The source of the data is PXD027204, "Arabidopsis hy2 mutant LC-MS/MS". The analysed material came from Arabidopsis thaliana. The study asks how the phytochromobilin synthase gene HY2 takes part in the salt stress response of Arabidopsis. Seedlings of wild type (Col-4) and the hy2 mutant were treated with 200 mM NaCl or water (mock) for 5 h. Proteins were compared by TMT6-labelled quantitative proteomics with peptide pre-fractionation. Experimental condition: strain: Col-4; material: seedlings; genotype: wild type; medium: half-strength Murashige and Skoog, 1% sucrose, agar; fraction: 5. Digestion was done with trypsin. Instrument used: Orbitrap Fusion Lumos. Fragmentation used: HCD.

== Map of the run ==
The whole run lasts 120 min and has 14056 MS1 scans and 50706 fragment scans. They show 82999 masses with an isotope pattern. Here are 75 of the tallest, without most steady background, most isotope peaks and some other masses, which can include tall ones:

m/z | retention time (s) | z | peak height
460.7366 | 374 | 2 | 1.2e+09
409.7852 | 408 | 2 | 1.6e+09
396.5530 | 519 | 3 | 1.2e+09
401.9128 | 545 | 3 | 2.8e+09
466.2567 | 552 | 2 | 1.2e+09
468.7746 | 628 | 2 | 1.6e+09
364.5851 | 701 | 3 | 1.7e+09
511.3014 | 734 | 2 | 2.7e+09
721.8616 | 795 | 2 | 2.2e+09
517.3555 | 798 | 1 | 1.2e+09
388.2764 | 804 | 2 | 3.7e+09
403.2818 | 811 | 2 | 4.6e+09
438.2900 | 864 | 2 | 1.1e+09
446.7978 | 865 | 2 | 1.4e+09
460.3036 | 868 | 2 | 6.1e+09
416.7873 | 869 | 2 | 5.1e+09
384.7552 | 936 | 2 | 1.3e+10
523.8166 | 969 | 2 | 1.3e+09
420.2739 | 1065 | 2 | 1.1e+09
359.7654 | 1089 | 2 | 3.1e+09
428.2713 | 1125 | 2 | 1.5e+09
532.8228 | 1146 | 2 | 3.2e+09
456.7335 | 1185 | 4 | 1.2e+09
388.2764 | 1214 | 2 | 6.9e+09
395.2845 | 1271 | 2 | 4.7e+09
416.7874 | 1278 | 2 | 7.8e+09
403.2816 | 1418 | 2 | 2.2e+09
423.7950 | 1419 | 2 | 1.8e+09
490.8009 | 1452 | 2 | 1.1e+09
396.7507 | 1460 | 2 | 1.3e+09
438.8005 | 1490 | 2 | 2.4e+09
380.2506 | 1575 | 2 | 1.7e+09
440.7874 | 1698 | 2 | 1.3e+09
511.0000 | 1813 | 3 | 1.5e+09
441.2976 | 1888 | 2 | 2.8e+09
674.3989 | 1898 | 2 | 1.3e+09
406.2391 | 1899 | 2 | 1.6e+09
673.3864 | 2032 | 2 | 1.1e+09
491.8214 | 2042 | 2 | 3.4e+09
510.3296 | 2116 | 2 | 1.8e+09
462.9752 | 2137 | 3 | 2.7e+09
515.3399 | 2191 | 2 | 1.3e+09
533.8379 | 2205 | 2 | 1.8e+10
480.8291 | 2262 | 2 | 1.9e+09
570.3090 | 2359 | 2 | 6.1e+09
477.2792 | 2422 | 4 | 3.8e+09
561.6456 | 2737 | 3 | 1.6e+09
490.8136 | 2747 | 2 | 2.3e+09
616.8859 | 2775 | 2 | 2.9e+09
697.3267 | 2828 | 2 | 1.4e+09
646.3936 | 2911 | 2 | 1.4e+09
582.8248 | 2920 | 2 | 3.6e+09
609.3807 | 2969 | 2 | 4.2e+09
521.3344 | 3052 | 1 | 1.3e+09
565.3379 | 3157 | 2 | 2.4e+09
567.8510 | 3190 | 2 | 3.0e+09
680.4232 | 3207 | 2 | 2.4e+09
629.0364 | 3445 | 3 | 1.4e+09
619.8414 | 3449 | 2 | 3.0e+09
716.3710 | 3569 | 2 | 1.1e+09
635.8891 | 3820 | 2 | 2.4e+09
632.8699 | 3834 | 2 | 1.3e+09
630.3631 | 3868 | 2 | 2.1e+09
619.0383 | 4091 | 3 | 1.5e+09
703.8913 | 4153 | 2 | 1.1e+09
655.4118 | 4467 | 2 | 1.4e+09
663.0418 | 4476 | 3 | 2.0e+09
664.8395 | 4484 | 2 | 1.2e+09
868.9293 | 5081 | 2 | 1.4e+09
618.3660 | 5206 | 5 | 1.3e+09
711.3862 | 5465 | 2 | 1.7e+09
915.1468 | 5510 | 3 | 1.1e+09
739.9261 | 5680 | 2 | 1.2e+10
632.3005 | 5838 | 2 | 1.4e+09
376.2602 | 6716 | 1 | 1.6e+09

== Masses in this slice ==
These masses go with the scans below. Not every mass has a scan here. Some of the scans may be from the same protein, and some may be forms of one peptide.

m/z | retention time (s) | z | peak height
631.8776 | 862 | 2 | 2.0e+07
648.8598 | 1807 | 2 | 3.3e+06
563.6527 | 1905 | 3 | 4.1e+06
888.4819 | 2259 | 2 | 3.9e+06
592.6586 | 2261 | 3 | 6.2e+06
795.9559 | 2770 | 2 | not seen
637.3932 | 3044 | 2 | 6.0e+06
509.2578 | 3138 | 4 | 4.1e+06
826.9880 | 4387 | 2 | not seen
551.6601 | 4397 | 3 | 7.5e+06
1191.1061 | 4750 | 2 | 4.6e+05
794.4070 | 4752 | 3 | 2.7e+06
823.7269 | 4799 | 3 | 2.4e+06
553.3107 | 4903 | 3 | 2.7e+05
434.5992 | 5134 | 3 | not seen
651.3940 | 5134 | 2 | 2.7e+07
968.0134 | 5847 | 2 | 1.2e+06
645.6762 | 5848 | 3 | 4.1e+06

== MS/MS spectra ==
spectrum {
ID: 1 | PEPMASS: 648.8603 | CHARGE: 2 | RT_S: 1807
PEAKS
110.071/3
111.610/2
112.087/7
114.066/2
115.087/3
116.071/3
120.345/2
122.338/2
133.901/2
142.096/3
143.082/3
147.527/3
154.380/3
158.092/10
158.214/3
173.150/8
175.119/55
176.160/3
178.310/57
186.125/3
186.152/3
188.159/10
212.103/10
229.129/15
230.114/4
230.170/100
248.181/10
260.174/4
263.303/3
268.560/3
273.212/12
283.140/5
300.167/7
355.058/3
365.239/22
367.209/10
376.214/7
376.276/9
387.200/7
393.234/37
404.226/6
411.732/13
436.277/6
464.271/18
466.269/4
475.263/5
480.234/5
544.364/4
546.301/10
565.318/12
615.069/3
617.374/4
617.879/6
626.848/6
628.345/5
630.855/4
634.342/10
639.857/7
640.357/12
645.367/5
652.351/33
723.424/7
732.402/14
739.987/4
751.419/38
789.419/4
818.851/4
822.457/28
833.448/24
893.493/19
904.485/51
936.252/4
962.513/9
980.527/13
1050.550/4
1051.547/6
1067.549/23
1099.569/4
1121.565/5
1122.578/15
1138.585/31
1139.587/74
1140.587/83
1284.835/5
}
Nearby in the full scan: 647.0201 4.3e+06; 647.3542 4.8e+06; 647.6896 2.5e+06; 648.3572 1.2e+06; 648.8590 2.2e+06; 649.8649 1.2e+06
Possible sequences:
1. (+229.16)-YATSVAASAAR - confident
From: Protein TIME FOR COFFEE (TIC, Q94KE2)
Peak labels: 175.119 (y1) | 404.226 (y4) | 475.263 (y5) | 546.301 (y6) | 645.367 (y7) | 732.402 (y8) | 833.448 (y9) | 904.485 (y10) | 393.234 (b1) | 464.271 (b2) | 565.318 (b3) | 652.351 (b4) | 751.419 (b5) | 822.457 (b6) | 893.493 (b7) | 980.527 (b8) | 158.092 (y1-NH3) | 229.129 (y2-NH3) | 300.167 (y3-NH3) | 387.200 (y4-NH3) | 628.345 (y7-NH3) | 634.342 (b4-H2O) | 962.513 (b8-H2O) | 365.239 (a1) | 436.277 (a2) | 723.424 (a5) | 639.857 (parent-H2O^2) | 115.087 (internal-AA-CO) | 143.082 (internal-AA) | 212.103 (internal-AAS-H2O) | 230.114 (internal-AAS) | 112.087 (R-NH3 immonium) | 230.170 (whole tag)

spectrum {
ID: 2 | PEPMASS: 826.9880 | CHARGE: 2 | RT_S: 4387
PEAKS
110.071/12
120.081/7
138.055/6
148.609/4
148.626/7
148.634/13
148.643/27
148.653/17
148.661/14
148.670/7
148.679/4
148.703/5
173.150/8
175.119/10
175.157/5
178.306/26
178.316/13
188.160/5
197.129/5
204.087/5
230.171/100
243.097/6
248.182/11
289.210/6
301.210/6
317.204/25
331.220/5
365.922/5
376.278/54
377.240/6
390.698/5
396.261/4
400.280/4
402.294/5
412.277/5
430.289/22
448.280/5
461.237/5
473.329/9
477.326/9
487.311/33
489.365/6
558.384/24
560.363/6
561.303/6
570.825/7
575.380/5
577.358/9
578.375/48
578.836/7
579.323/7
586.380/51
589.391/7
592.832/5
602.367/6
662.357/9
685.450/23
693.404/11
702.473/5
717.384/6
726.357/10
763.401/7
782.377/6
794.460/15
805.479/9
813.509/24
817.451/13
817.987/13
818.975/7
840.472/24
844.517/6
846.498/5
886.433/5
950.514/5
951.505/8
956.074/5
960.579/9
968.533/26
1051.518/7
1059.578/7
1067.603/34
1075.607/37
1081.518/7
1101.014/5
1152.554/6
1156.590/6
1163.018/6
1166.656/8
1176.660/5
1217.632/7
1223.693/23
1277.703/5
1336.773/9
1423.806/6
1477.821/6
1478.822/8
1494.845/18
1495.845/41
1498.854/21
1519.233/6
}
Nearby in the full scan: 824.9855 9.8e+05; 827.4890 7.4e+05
Possible sequences:
1. (+229.16)-SLGVVQFDTTK(+229.16) - confident
From: Protein TOPLESS (TPL, Q94AI7) (or a close relative)
Peak labels: 376.278 (y1) | 477.326 (y2) | 578.375 (y3) | 693.404 (y4) | 840.472 (y5) | 968.533 (y6) | 1067.603 (y7) | 1223.693 (y9) | 1336.773 (y10) | 317.204 (b1) | 430.289 (b2) | 487.311 (b3) | 586.380 (b4) | 685.450 (b5) | 813.509 (b6) | 960.579 (b7) | 1075.607 (b8) | 1176.660 (b9) | 1277.703 (b10) | 560.363 (y3-H2O) | 950.514 (y6-H2O) | 951.505 (y6-NH3) | 412.277 (b2-H2O) | 289.210 (a1) | 402.294 (a2) | 558.384 (a4) | 817.987 (parent-H2O^2) | 120.081 (F immonium) | 230.171 (whole tag)

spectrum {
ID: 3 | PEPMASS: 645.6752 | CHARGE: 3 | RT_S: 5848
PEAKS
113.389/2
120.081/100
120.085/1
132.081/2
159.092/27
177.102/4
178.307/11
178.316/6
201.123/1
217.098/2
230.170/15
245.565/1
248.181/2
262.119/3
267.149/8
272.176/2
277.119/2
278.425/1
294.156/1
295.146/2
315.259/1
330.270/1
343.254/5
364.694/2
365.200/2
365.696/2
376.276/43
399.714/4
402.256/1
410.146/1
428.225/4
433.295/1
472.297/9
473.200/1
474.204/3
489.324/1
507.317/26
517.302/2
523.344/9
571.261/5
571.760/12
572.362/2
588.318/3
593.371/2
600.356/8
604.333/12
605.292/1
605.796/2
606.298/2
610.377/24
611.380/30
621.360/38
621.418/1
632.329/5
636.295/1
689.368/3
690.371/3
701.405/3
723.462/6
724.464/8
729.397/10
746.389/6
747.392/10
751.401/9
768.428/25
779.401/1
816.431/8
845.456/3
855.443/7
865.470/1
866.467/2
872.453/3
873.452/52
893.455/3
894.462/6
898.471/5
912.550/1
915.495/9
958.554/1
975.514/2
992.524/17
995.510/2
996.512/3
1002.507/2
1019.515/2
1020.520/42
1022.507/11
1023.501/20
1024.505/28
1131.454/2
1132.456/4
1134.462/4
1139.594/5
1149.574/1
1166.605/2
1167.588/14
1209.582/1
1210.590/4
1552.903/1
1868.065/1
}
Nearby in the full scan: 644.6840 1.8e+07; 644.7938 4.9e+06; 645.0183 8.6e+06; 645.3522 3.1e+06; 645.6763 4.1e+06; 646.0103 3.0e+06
Possible sequences:
1. (+229.16)-LEQESGFFFNMK(+229.16) - confident
From: Protein TOPLESS (TPL, Q94AI7) (or a close relative)
Peak labels: 376.276 (y1) | 507.317 (y2) | 621.360 (y3) | 768.428 (y4) | 915.495 (y5) | 343.254 (b1) | 472.297 (b2) | 600.356 (b3) | 729.397 (b4) | 816.431 (b5) | 873.452 (b6) | 1020.520 (b7) | 1167.588 (b8) | 604.333 (y3-NH3) | 751.401 (y4-NH3) | 898.471 (y5-NH3) | 855.443 (b6-H2O) | 1002.507 (b7-H2O) | 1149.574 (b8-H2O) | 315.259 (a1) | 572.362 (a3) | 701.405 (a4) | 845.456 (a6) | 992.524 (a7) | 1139.594 (a8) | 262.119 (internal-FN) | 267.149 (internal-FF-CO) | 295.146 (internal-FF) | 120.081 (F immonium) | 230.170 (whole tag)
Likely interfering peptide: (+229.16)-TAGETGFEWISFK(+229.16) [z=3] - 402.256 (b2) | 523.344 (y2) | 588.318 (b4) | 610.377 (y3) | 689.368 (b5) | 723.462 (y4) | 746.389 (b6) | 893.455 (b7)

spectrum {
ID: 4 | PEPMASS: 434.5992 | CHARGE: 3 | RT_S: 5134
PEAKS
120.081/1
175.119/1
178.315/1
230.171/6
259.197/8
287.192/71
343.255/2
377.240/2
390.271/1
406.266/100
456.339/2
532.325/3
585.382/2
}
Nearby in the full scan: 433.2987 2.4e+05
Possible sequences:
1. (+229.16)-LIEANPLFR - fairly confident
From: Protein TOPLESS (TPL, Q94AI7) (or a close relative)
Peak labels: 175.119 (y1) | 532.325 (y4) | 343.255 (b1) | 456.339 (b2) | 585.382 (b3) | 120.081 (F immonium) | 230.171 (whole tag)

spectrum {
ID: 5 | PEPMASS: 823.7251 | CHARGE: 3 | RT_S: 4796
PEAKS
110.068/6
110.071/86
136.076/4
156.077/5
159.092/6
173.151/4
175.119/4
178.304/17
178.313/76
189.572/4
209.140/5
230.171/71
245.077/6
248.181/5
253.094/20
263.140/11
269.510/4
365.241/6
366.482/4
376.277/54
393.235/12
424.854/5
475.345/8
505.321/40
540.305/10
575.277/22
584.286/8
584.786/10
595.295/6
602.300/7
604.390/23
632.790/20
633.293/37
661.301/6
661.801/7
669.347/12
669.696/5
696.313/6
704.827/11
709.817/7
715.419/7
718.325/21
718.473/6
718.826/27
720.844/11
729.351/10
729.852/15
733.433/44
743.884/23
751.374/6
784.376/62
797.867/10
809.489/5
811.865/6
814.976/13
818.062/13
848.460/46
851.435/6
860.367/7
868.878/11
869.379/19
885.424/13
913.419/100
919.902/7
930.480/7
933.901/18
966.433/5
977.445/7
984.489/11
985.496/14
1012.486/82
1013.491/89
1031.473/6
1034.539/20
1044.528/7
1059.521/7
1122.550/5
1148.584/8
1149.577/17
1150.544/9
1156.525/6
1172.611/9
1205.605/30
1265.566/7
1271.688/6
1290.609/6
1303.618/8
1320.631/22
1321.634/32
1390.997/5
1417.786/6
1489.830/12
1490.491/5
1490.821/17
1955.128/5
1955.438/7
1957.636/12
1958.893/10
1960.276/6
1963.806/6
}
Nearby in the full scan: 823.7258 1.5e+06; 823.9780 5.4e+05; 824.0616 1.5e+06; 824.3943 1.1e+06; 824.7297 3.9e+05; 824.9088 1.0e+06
Possible sequences:
1. (+229.16)-YFEDEVHN(+0.98)GNWDEVEK(+229.16) - confident
From: Protein TOPLESS (TPL, Q94AI7) (or a close relative)
Peak labels: 376.277 (y1) | 505.321 (y2) | 604.390 (y3) | 733.433 (y4) | 848.460 (y5) | 1034.539 (y6) | 1148.584 (y7) | 1205.605 (y8) | 1320.631 (y9) | 729.351 (y10^2) | 393.235 (b1) | 540.305 (b2) | 669.347 (b3) | 784.376 (b4) | 913.419 (b5) | 1012.486 (b6) | 575.277 (b7^2) | 632.790 (b8^2) | 661.301 (b9^2) | 718.325 (b10^2) | 868.878 (b12^2) | 715.419 (y4-H2O) | 1303.618 (y9-NH3) | 860.367 (b12-NH3^2) | 365.241 (a1) | 885.424 (a5) | 984.489 (a6) | 245.077 (internal-ED) | 253.094 (internal-HN(+0.98)) | 110.071 (H immonium) | 136.076 (Y immonium) | 159.092 (W immonium) | 230.171 (whole tag) | 661.801 (b9^2 isotope) | 718.826 (b10^2 isotope) | 729.852 (y10^2 isotope) | 869.379 (b12^2 isotope) | 1013.491 (b6 isotope) | 1321.634 (y9 isotope)

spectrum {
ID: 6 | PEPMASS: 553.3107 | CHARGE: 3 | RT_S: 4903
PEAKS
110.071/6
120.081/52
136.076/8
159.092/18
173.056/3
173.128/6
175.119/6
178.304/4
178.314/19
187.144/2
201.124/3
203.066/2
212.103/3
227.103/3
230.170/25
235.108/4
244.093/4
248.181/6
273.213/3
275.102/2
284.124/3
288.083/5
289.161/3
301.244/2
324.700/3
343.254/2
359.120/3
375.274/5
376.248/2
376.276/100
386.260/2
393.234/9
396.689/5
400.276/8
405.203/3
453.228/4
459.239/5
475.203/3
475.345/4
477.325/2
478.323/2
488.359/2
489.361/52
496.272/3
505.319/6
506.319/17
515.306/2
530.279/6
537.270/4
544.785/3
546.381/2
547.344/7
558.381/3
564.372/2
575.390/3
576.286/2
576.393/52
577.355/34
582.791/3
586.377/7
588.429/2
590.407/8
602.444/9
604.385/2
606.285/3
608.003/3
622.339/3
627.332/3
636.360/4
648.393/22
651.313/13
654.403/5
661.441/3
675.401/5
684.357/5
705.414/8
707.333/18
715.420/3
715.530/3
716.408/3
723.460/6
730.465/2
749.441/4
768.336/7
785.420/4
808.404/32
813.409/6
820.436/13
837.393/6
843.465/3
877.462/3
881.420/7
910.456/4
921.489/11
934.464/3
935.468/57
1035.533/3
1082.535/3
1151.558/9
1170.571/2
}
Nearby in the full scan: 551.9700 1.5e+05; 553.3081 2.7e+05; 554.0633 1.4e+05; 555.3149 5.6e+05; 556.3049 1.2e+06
Possible sequences:
1. (+229.16)-YLAAGDDFSIK(+229.16) - confident
From: Protein TOPLESS (TPL, Q94AI7) (or a close relative)
Peak labels: 376.276 (y1) | 489.361 (y2) | 576.393 (y3) | 723.460 (y4) | 393.234 (b1) | 506.319 (b2) | 577.355 (b3) | 648.393 (b4) | 705.414 (b5) | 820.436 (b6) | 935.468 (b7) | 1082.535 (b8) | 558.381 (y3-H2O) | 1151.558 (b9-H2O) | 478.323 (a2) | 173.056 (internal-GD) | 173.128 (internal-SI-CO) | 201.124 (internal-SI) | 235.108 (internal-FS) | 244.093 (internal-AGD) | 288.083 (internal-GDD) | 359.120 (internal-AGDD) | 120.081 (F immonium) | 136.076 (Y immonium) | 230.170 (whole tag)

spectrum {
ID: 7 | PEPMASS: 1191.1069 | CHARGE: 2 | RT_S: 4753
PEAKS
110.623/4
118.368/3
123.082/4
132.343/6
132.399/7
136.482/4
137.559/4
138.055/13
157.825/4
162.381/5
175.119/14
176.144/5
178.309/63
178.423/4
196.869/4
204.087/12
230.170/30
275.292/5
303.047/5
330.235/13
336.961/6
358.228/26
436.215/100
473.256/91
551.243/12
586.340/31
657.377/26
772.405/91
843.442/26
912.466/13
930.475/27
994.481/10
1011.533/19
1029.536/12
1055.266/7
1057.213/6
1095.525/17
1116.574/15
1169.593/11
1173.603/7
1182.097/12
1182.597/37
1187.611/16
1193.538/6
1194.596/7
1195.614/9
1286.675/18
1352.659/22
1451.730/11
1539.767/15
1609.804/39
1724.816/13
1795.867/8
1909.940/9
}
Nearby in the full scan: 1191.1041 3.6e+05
Possible sequences:
1. (+229.16)-QDLADASVSAVTSGSIVDSSSR - confident
From: Protein TIME FOR COFFEE (TIC, Q94KE2)
Peak labels: 175.119 (y1) | 436.215 (y4) | 551.243 (y5) | 994.481 (y10) | 1095.525 (y11) | 1194.596 (y12) | 1352.659 (y14) | 1451.730 (y15) | 1609.804 (y17) | 1724.816 (y18) | 1795.867 (y19) | 358.228 (b1) | 473.256 (b2) | 586.340 (b3) | 657.377 (b4) | 772.405 (b5) | 843.442 (b6) | 930.475 (b7) | 1029.536 (b8) | 1116.574 (b9) | 1187.611 (b10) | 1286.675 (b11) | 912.466 (b7-H2O) | 1011.533 (b8-H2O) | 1169.593 (b10-H2O) | 330.235 (a1) | 1182.097 (parent-H2O^2) | 1182.597 (parent-NH3^2) | 230.170 (whole tag)

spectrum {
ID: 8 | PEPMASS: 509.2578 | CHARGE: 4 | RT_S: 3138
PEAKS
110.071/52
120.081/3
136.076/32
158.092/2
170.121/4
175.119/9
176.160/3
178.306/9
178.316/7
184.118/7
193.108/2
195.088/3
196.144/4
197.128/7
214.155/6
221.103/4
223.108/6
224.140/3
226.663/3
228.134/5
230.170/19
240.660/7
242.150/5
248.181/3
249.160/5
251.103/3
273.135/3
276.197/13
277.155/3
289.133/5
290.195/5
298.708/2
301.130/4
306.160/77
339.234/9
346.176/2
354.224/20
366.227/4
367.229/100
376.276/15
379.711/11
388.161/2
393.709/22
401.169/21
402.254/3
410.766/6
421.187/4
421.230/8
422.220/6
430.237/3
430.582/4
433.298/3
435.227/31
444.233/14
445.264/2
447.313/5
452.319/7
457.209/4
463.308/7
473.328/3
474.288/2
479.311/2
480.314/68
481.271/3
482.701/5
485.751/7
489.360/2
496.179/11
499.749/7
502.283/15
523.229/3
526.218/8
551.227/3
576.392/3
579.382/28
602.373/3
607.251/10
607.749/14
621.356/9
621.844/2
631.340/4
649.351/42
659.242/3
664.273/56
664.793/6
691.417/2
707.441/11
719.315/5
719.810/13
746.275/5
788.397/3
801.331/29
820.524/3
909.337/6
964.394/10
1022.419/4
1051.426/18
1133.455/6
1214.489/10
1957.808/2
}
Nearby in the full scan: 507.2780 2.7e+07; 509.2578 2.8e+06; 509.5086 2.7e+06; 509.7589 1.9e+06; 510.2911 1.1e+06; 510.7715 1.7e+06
Possible sequences:
1. (+229.16)-HIVQLYSYHGGEDMR - confident
From: Protein TOPLESS (TPL, Q94AI7) (or a close relative)
Peak labels: 175.119 (y1) | 306.160 (y2) | 421.187 (y3) | 607.251 (y5) | 664.273 (y6) | 801.331 (y7) | 401.169 (y7^2) | 964.394 (y8) | 482.701 (y8^2) | 1051.426 (y9) | 526.218 (y9^2) | 1214.489 (y10) | 607.749 (y10^2) | 367.229 (b1) | 184.118 (b1^2) | 480.314 (b2) | 240.660 (b2^2) | 579.382 (b3) | 290.195 (b3^2) | 707.441 (b4) | 354.224 (b4^2) | 820.524 (b5) | 410.766 (b5^2) | 158.092 (y1-NH3) | 289.133 (y2-NH3) | 719.315 (y12-H2O^2) | 719.810 (y12-NH3^2) | 402.254 (b5-NH3^2) | 339.234 (a1) | 452.319 (a2) | 195.088 (internal-HG) | 214.155 (internal-QL-CO) | 223.108 (internal-YS-CO) | 228.134 (internal-VQ) | 242.150 (internal-QL) | 249.160 (internal-LY-CO) | 251.103 (internal-YS) | 273.135 (internal-YH-CO) | 277.155 (internal-LY) | 301.130 (internal-YH) | 388.161 (internal-SYH) | 551.227 (internal-YSYH) | 110.071 (H immonium) | 136.076 (Y immonium) | 230.170 (whole tag)

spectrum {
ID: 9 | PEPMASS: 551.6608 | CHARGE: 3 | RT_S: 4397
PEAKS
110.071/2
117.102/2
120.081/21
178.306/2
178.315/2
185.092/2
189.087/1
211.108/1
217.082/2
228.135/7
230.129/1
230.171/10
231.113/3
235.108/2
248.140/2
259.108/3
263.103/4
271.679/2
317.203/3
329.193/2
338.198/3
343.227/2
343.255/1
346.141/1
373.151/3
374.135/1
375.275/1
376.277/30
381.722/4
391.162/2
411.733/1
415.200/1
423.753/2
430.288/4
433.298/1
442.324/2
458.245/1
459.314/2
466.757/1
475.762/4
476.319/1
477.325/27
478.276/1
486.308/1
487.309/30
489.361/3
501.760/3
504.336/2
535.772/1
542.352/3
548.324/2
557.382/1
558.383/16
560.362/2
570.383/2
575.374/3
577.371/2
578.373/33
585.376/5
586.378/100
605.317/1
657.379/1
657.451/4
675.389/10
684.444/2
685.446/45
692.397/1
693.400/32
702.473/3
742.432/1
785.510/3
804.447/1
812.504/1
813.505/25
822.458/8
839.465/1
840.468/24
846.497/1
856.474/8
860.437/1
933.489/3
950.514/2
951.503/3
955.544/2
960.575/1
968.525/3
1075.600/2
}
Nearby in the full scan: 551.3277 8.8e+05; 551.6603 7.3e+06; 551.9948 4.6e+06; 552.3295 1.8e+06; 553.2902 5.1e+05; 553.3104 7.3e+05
The same neutral mass as scan 2, at another charge and at about the same time. Shared peaks include scan 2's b7, b8, y1, y2, y3, y4, y5 and y6.
Possible sequences:
1. (+229.16)-SLGVVQFDTTK(+229.16) - confident
From: Protein TOPLESS (TPL, Q94AI7) (or a close relative)
Peak labels: 376.277 (y1) | 477.325 (y2) | 578.373 (y3) | 693.400 (y4) | 840.468 (y5) | 968.525 (y6) | 317.203 (b1) | 430.288 (b2) | 487.309 (b3) | 586.378 (b4) | 685.446 (b5) | 813.505 (b6) | 960.575 (b7) | 1075.600 (b8) | 560.362 (y3-H2O) | 675.389 (y4-H2O) | 338.198 (y4-H2O^2) | 822.458 (y5-H2O) | 411.733 (y5-H2O^2) | 950.514 (y6-H2O) | 951.503 (y6-NH3) | 475.762 (y6-H2O^2) | 459.314 (a3) | 558.383 (a4) | 657.451 (a5) | 785.510 (a6) | 189.087 (internal-DT-CO) | 217.082 (internal-DT) | 228.135 (internal-VQ) | 235.108 (internal-FD-CO) | 263.103 (internal-FD) | 391.162 (internal-QFD) | 120.081 (F immonium) | 230.171 (whole tag)

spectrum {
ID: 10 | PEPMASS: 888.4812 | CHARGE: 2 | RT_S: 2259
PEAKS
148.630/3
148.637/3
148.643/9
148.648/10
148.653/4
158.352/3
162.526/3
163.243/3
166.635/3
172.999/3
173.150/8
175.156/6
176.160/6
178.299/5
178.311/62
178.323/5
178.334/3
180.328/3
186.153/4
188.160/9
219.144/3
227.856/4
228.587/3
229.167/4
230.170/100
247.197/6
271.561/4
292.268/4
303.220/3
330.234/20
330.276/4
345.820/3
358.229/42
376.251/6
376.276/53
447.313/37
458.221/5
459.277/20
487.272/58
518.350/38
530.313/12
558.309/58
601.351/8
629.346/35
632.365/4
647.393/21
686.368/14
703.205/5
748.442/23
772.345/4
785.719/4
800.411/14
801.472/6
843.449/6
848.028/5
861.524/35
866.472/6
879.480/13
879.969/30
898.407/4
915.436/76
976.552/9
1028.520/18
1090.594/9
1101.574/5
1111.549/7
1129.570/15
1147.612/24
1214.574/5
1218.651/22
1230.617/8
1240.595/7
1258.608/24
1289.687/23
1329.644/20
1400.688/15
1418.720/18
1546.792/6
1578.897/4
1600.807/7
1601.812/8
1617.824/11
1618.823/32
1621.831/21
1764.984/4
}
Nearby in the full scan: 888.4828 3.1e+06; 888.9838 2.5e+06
Possible sequences:
1. (+229.16)-QEAAGNDLTEAAK(+229.16) - confident
From: Protein TIME FOR COFFEE (TIC, Q94KE2)
Peak labels: 376.276 (y1) | 447.313 (y2) | 518.350 (y3) | 647.393 (y4) | 748.442 (y5) | 861.524 (y6) | 976.552 (y7) | 1090.594 (y8) | 1147.612 (y9) | 1218.651 (y10) | 1289.687 (y11) | 358.229 (b1) | 487.272 (b2) | 558.309 (b3) | 629.346 (b4) | 686.368 (b5) | 800.411 (b6) | 915.436 (b7) | 1028.520 (b8) | 1129.570 (b9) | 1258.608 (b10) | 1329.644 (b11) | 1400.688 (b12) | 898.407 (b7-NH3) | 1111.549 (b9-H2O) | 1240.595 (b10-H2O) | 330.234 (a1) | 459.277 (a2) | 530.313 (a3) | 601.351 (a4) | 1101.574 (a9) | 1230.617 (a10) | 879.480 (parent-H2O^2) | 879.969 (parent-NH3^2) | 230.170 (whole tag)

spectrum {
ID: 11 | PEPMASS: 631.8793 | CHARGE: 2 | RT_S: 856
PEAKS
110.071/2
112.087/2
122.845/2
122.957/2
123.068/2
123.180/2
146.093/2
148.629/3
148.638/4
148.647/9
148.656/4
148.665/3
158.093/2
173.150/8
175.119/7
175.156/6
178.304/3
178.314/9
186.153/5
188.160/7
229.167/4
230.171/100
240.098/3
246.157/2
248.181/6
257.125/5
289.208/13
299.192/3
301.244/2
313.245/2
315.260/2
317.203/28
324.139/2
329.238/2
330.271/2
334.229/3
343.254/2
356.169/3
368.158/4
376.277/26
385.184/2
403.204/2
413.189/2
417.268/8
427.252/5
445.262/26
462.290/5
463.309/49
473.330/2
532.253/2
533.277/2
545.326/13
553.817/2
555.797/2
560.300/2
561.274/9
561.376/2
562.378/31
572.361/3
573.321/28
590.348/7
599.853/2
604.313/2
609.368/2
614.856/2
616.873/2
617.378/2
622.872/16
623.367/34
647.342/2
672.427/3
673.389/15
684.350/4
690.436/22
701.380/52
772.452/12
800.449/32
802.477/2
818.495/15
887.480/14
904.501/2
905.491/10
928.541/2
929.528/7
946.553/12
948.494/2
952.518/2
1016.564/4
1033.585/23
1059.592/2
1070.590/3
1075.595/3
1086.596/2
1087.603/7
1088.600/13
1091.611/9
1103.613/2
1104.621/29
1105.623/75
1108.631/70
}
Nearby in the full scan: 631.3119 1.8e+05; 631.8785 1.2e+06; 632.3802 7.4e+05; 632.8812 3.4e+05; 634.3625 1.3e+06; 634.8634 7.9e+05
Possible sequences:
1. (+229.16)-SQQQVSK(+229.16) - confident
From: Protein TIME FOR COFFEE (TIC, Q94KE2)
Peak labels: 376.277 (y1) | 463.309 (y2) | 562.378 (y3) | 690.436 (y4) | 818.495 (y5) | 946.553 (y6) | 317.203 (b1) | 445.262 (b2) | 573.321 (b3) | 701.380 (b4) | 800.449 (b5) | 887.480 (b6) | 672.427 (y4-H2O) | 928.541 (y6-H2O) | 929.528 (y6-NH3) | 427.252 (b2-H2O) | 684.350 (b4-NH3) | 289.208 (a1) | 417.268 (a2) | 545.326 (a3) | 673.389 (a4) | 772.452 (a5) | 622.872 (parent-H2O^2) | 623.367 (parent-NH3^2) | 257.125 (internal-QQ) | 385.184 (internal-QQQ) | 230.171 (whole tag)

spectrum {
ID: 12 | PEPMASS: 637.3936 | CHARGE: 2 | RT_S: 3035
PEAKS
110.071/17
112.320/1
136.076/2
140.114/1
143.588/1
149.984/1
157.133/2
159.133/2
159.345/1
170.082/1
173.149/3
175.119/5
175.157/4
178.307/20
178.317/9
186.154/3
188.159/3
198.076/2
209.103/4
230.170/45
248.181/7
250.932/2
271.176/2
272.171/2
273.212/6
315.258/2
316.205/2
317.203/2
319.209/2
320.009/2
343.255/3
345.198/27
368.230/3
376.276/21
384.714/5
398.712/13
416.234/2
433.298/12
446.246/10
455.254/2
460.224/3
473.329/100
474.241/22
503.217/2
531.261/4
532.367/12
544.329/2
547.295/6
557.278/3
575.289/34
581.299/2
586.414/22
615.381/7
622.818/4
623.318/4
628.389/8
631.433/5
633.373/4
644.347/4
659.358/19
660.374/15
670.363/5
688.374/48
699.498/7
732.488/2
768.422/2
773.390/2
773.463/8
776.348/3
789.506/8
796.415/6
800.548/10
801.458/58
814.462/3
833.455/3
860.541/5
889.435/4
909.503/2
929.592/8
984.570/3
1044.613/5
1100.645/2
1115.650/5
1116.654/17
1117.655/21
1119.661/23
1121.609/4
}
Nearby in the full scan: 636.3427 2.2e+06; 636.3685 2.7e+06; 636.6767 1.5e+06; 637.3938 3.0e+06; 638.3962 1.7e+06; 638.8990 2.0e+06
Possible sequences:
1. (+229.16)-DETILPK(+229.16) - confident
From: Protein TIME FOR COFFEE (TIC, Q94KE2)
Peak labels: 376.276 (y1) | 473.329 (y2) | 586.414 (y3) | 699.498 (y4) | 800.548 (y5) | 929.592 (y6) | 345.198 (b1) | 474.241 (b2) | 575.289 (b3) | 688.374 (b4) | 801.458 (b5) | 557.278 (b3-H2O) | 670.363 (b4-H2O) | 317.203 (a1) | 446.246 (a2) | 547.295 (a3) | 660.374 (a4) | 773.463 (a5) | 628.389 (parent-H2O^2) | 230.170 (whole tag)

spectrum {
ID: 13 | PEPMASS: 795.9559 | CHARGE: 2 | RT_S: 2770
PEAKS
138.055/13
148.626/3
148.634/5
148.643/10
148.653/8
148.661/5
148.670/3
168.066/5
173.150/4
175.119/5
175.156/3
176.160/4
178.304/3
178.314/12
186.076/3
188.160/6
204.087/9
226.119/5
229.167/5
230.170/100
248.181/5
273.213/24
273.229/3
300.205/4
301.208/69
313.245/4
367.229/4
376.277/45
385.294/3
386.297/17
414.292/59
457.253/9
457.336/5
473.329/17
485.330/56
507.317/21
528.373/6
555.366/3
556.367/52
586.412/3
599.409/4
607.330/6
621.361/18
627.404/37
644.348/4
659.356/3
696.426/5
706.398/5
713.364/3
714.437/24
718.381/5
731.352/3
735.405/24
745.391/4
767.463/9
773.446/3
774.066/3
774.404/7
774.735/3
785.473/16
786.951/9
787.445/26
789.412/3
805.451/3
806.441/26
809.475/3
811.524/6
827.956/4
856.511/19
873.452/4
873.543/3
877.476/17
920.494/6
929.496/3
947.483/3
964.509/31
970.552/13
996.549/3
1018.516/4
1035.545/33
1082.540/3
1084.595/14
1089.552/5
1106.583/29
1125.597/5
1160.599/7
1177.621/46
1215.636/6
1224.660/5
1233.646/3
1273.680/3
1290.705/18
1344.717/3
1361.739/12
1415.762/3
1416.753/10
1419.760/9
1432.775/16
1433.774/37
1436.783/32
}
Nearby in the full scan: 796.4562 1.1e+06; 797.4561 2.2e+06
Possible sequences:
1. (+229.16)-AIAAASAANNMK(+229.16) - confident
From: Protein TIME FOR COFFEE (TIC, Q94KE2)
Peak labels: 376.277 (y1) | 507.317 (y2) | 621.361 (y3) | 735.405 (y4) | 806.441 (y5) | 877.476 (y6) | 964.509 (y7) | 1035.545 (y8) | 1106.583 (y9) | 1177.621 (y10) | 1290.705 (y11) | 301.208 (b1) | 414.292 (b2) | 485.330 (b3) | 556.367 (b4) | 627.404 (b5) | 714.437 (b6) | 785.473 (b7) | 856.511 (b8) | 970.552 (b9) | 1084.595 (b10) | 1215.636 (b11) | 718.381 (y4-NH3) | 789.412 (y5-NH3) | 947.483 (y7-NH3) | 1018.516 (y8-NH3) | 1089.552 (y9-NH3) | 1160.599 (y10-NH3) | 1273.680 (y11-NH3) | 696.426 (b6-H2O) | 767.463 (b7-H2O) | 273.213 (a1) | 386.297 (a2) | 457.336 (a3) | 528.373 (a4) | 599.409 (a5) | 786.951 (parent-H2O^2) | 787.445 (parent-NH3^2) | 230.170 (whole tag)

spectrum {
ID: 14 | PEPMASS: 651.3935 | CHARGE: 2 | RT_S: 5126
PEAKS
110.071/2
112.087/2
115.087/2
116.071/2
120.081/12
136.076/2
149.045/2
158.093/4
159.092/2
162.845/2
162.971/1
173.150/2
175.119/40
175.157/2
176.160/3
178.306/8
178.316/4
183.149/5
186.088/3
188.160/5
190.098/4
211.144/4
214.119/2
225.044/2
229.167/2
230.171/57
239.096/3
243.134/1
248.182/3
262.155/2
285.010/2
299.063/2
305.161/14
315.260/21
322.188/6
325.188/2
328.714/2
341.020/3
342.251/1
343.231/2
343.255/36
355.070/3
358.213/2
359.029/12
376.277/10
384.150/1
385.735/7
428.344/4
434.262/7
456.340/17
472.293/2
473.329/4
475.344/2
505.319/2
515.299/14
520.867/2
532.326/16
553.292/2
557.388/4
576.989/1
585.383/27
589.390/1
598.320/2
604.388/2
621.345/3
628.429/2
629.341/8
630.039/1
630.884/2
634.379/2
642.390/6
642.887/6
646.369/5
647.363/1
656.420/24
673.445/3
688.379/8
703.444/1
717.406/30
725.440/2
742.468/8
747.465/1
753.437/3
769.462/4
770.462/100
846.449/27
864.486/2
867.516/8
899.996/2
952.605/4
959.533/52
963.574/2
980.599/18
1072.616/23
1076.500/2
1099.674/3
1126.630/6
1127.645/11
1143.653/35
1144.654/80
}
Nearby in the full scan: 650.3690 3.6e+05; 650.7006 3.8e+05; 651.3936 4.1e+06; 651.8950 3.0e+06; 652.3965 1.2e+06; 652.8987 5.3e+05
The same neutral mass as scan 4, at another charge and at about the same time. Recurring here: scan 4's b1, b2, b3, y1 and y4.
Possible sequences:
1. (+229.16)-LIEANPLFR - confident
From: Protein TOPLESS (TPL, Q94AI7) (or a close relative)
Peak labels: 175.119 (y1) | 322.188 (y2) | 532.326 (y4) | 646.369 (y5) | 717.406 (y6) | 846.449 (y7) | 959.533 (y8) | 343.255 (b1) | 456.340 (b2) | 585.383 (b3) | 656.420 (b4) | 770.462 (b5) | 867.516 (b6) | 980.599 (b7) | 158.093 (y1-NH3) | 305.161 (y2-NH3) | 515.299 (y4-NH3) | 629.341 (y5-NH3) | 753.437 (b5-NH3) | 963.574 (b7-NH3) | 315.260 (a1) | 428.344 (a2) | 557.388 (a3) | 628.429 (a4) | 742.468 (a5) | 952.605 (a7) | 642.390 (parent-H2O^2) | 642.887 (parent-NH3^2) | 183.149 (internal-PL-CO) | 186.088 (internal-AN) | 211.144 (internal-PL) | 243.134 (internal-IE) | 325.188 (internal-NPL) | 358.213 (internal-PLF) | 112.087 (R-NH3 immonium) | 120.081 (F immonium) | 230.171 (whole tag)

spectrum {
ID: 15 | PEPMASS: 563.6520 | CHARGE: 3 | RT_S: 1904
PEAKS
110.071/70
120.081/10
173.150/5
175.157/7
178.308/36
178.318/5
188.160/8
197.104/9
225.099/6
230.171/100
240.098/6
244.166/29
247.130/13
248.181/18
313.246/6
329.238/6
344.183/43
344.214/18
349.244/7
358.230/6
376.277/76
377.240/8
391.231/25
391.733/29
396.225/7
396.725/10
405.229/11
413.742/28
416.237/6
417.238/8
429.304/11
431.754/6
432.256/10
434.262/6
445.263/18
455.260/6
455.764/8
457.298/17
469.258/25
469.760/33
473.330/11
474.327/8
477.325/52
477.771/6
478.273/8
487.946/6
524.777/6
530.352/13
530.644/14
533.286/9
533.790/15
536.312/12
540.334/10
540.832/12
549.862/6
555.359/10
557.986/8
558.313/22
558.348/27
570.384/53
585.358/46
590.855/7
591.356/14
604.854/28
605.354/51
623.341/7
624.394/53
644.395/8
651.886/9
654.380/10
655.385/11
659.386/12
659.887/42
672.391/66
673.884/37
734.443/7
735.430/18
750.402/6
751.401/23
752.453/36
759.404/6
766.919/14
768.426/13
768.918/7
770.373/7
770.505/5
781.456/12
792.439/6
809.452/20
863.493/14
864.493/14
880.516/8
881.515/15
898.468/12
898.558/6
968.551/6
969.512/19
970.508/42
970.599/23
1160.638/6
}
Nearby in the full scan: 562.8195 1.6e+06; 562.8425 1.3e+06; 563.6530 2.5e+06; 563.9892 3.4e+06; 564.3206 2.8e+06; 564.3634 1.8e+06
Possible sequences:
1. (+229.16)-NIQSHQQFTK(+229.16) - fairly confident
From: Protein TIME FOR COFFEE (TIC, Q94KE2)
Peak labels: 376.277 (y1) | 477.325 (y2) | 624.394 (y3) | 752.453 (y4) | 880.516 (y5) | 344.214 (b1) | 457.298 (b2) | 585.358 (b3) | 672.391 (b4) | 809.452 (b5) | 405.229 (b5^2) | 469.258 (b6^2) | 533.286 (b7^2) | 734.443 (y4-H2O) | 735.430 (y4-NH3) | 863.493 (y5-NH3) | 431.754 (y5-H2O^2) | 654.380 (b4-H2O) | 396.225 (b5-H2O^2) | 524.777 (b7-NH3^2) | 429.304 (a2) | 644.395 (a4) | 781.456 (a5) | 557.986 (parent-NH3^3) | 110.071 (H immonium) | 120.081 (F immonium) | 230.171 (whole tag) | 864.493 (y5-NH3 isotope)

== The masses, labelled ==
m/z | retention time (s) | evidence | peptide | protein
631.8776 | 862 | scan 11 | (+229.16)-SQQQVSK(+229.16) | TIC
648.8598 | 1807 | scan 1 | (+229.16)-YATSVAASAAR | TIC
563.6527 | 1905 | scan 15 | (+229.16)-NIQSHQQFTK(+229.16) | TIC
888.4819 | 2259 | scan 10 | (+229.16)-QEAAGNDLTEAAK(+229.16) | TIC
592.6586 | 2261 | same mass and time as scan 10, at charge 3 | (+229.16)-QEAAGNDLTEAAK(+229.16) | TIC
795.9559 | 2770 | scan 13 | (+229.16)-AIAAASAANNMK(+229.16) | TIC
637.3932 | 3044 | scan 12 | (+229.16)-DETILPK(+229.16) | TIC
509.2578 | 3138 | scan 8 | (+229.16)-HIVQLYSYHGGEDMR | TPL (or a close relative)
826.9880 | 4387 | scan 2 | (+229.16)-SLGVVQFDTTK(+229.16) | TPL (or a close relative)
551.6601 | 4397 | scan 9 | (+229.16)-SLGVVQFDTTK(+229.16) | TPL (or a close relative)
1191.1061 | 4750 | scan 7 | (+229.16)-QDLADASVSAVTSGSIVDSSSR | TIC
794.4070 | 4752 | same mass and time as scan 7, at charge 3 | (+229.16)-QDLADASVSAVTSGSIVDSSSR | TIC
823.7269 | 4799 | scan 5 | (+229.16)-YFEDEVHN(+0.98)GNWDEVEK(+229.16) | TPL (or a close relative)
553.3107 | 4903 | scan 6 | (+229.16)-YLAAGDDFSIK(+229.16) | TPL (or a close relative)
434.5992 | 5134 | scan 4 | (+229.16)-LIEANPLFR | TPL (or a close relative)
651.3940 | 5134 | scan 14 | (+229.16)-LIEANPLFR | TPL (or a close relative)
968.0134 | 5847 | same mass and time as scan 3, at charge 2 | (+229.16)-LEQESGFFFNMK(+229.16) | TPL (or a close relative)
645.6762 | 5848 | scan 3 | (+229.16)-LEQESGFFFNMK(+229.16) | TPL (or a close relative)

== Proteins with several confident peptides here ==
- Scans 1, 7, 10, 11, 12, 13 and 15: 7 peptides of Protein TIME FOR COFFEE (TIC, Q94KE2). These scans cover residues 328-340, 458-464, 668-677, 1014-1020, 1135-1156, 1208-1218 and 1498-1509 of its 1550 residues.
- Scans 2, 3, 4, 5, 6, 8, 9 and 14: 6 peptides of Protein TOPLESS (TPL, Q94AI7). These scans cover residues 28-55, 150-158, 439-453, 599-609 and 612-622 of its 1131 residues. Each could also come from a close relative.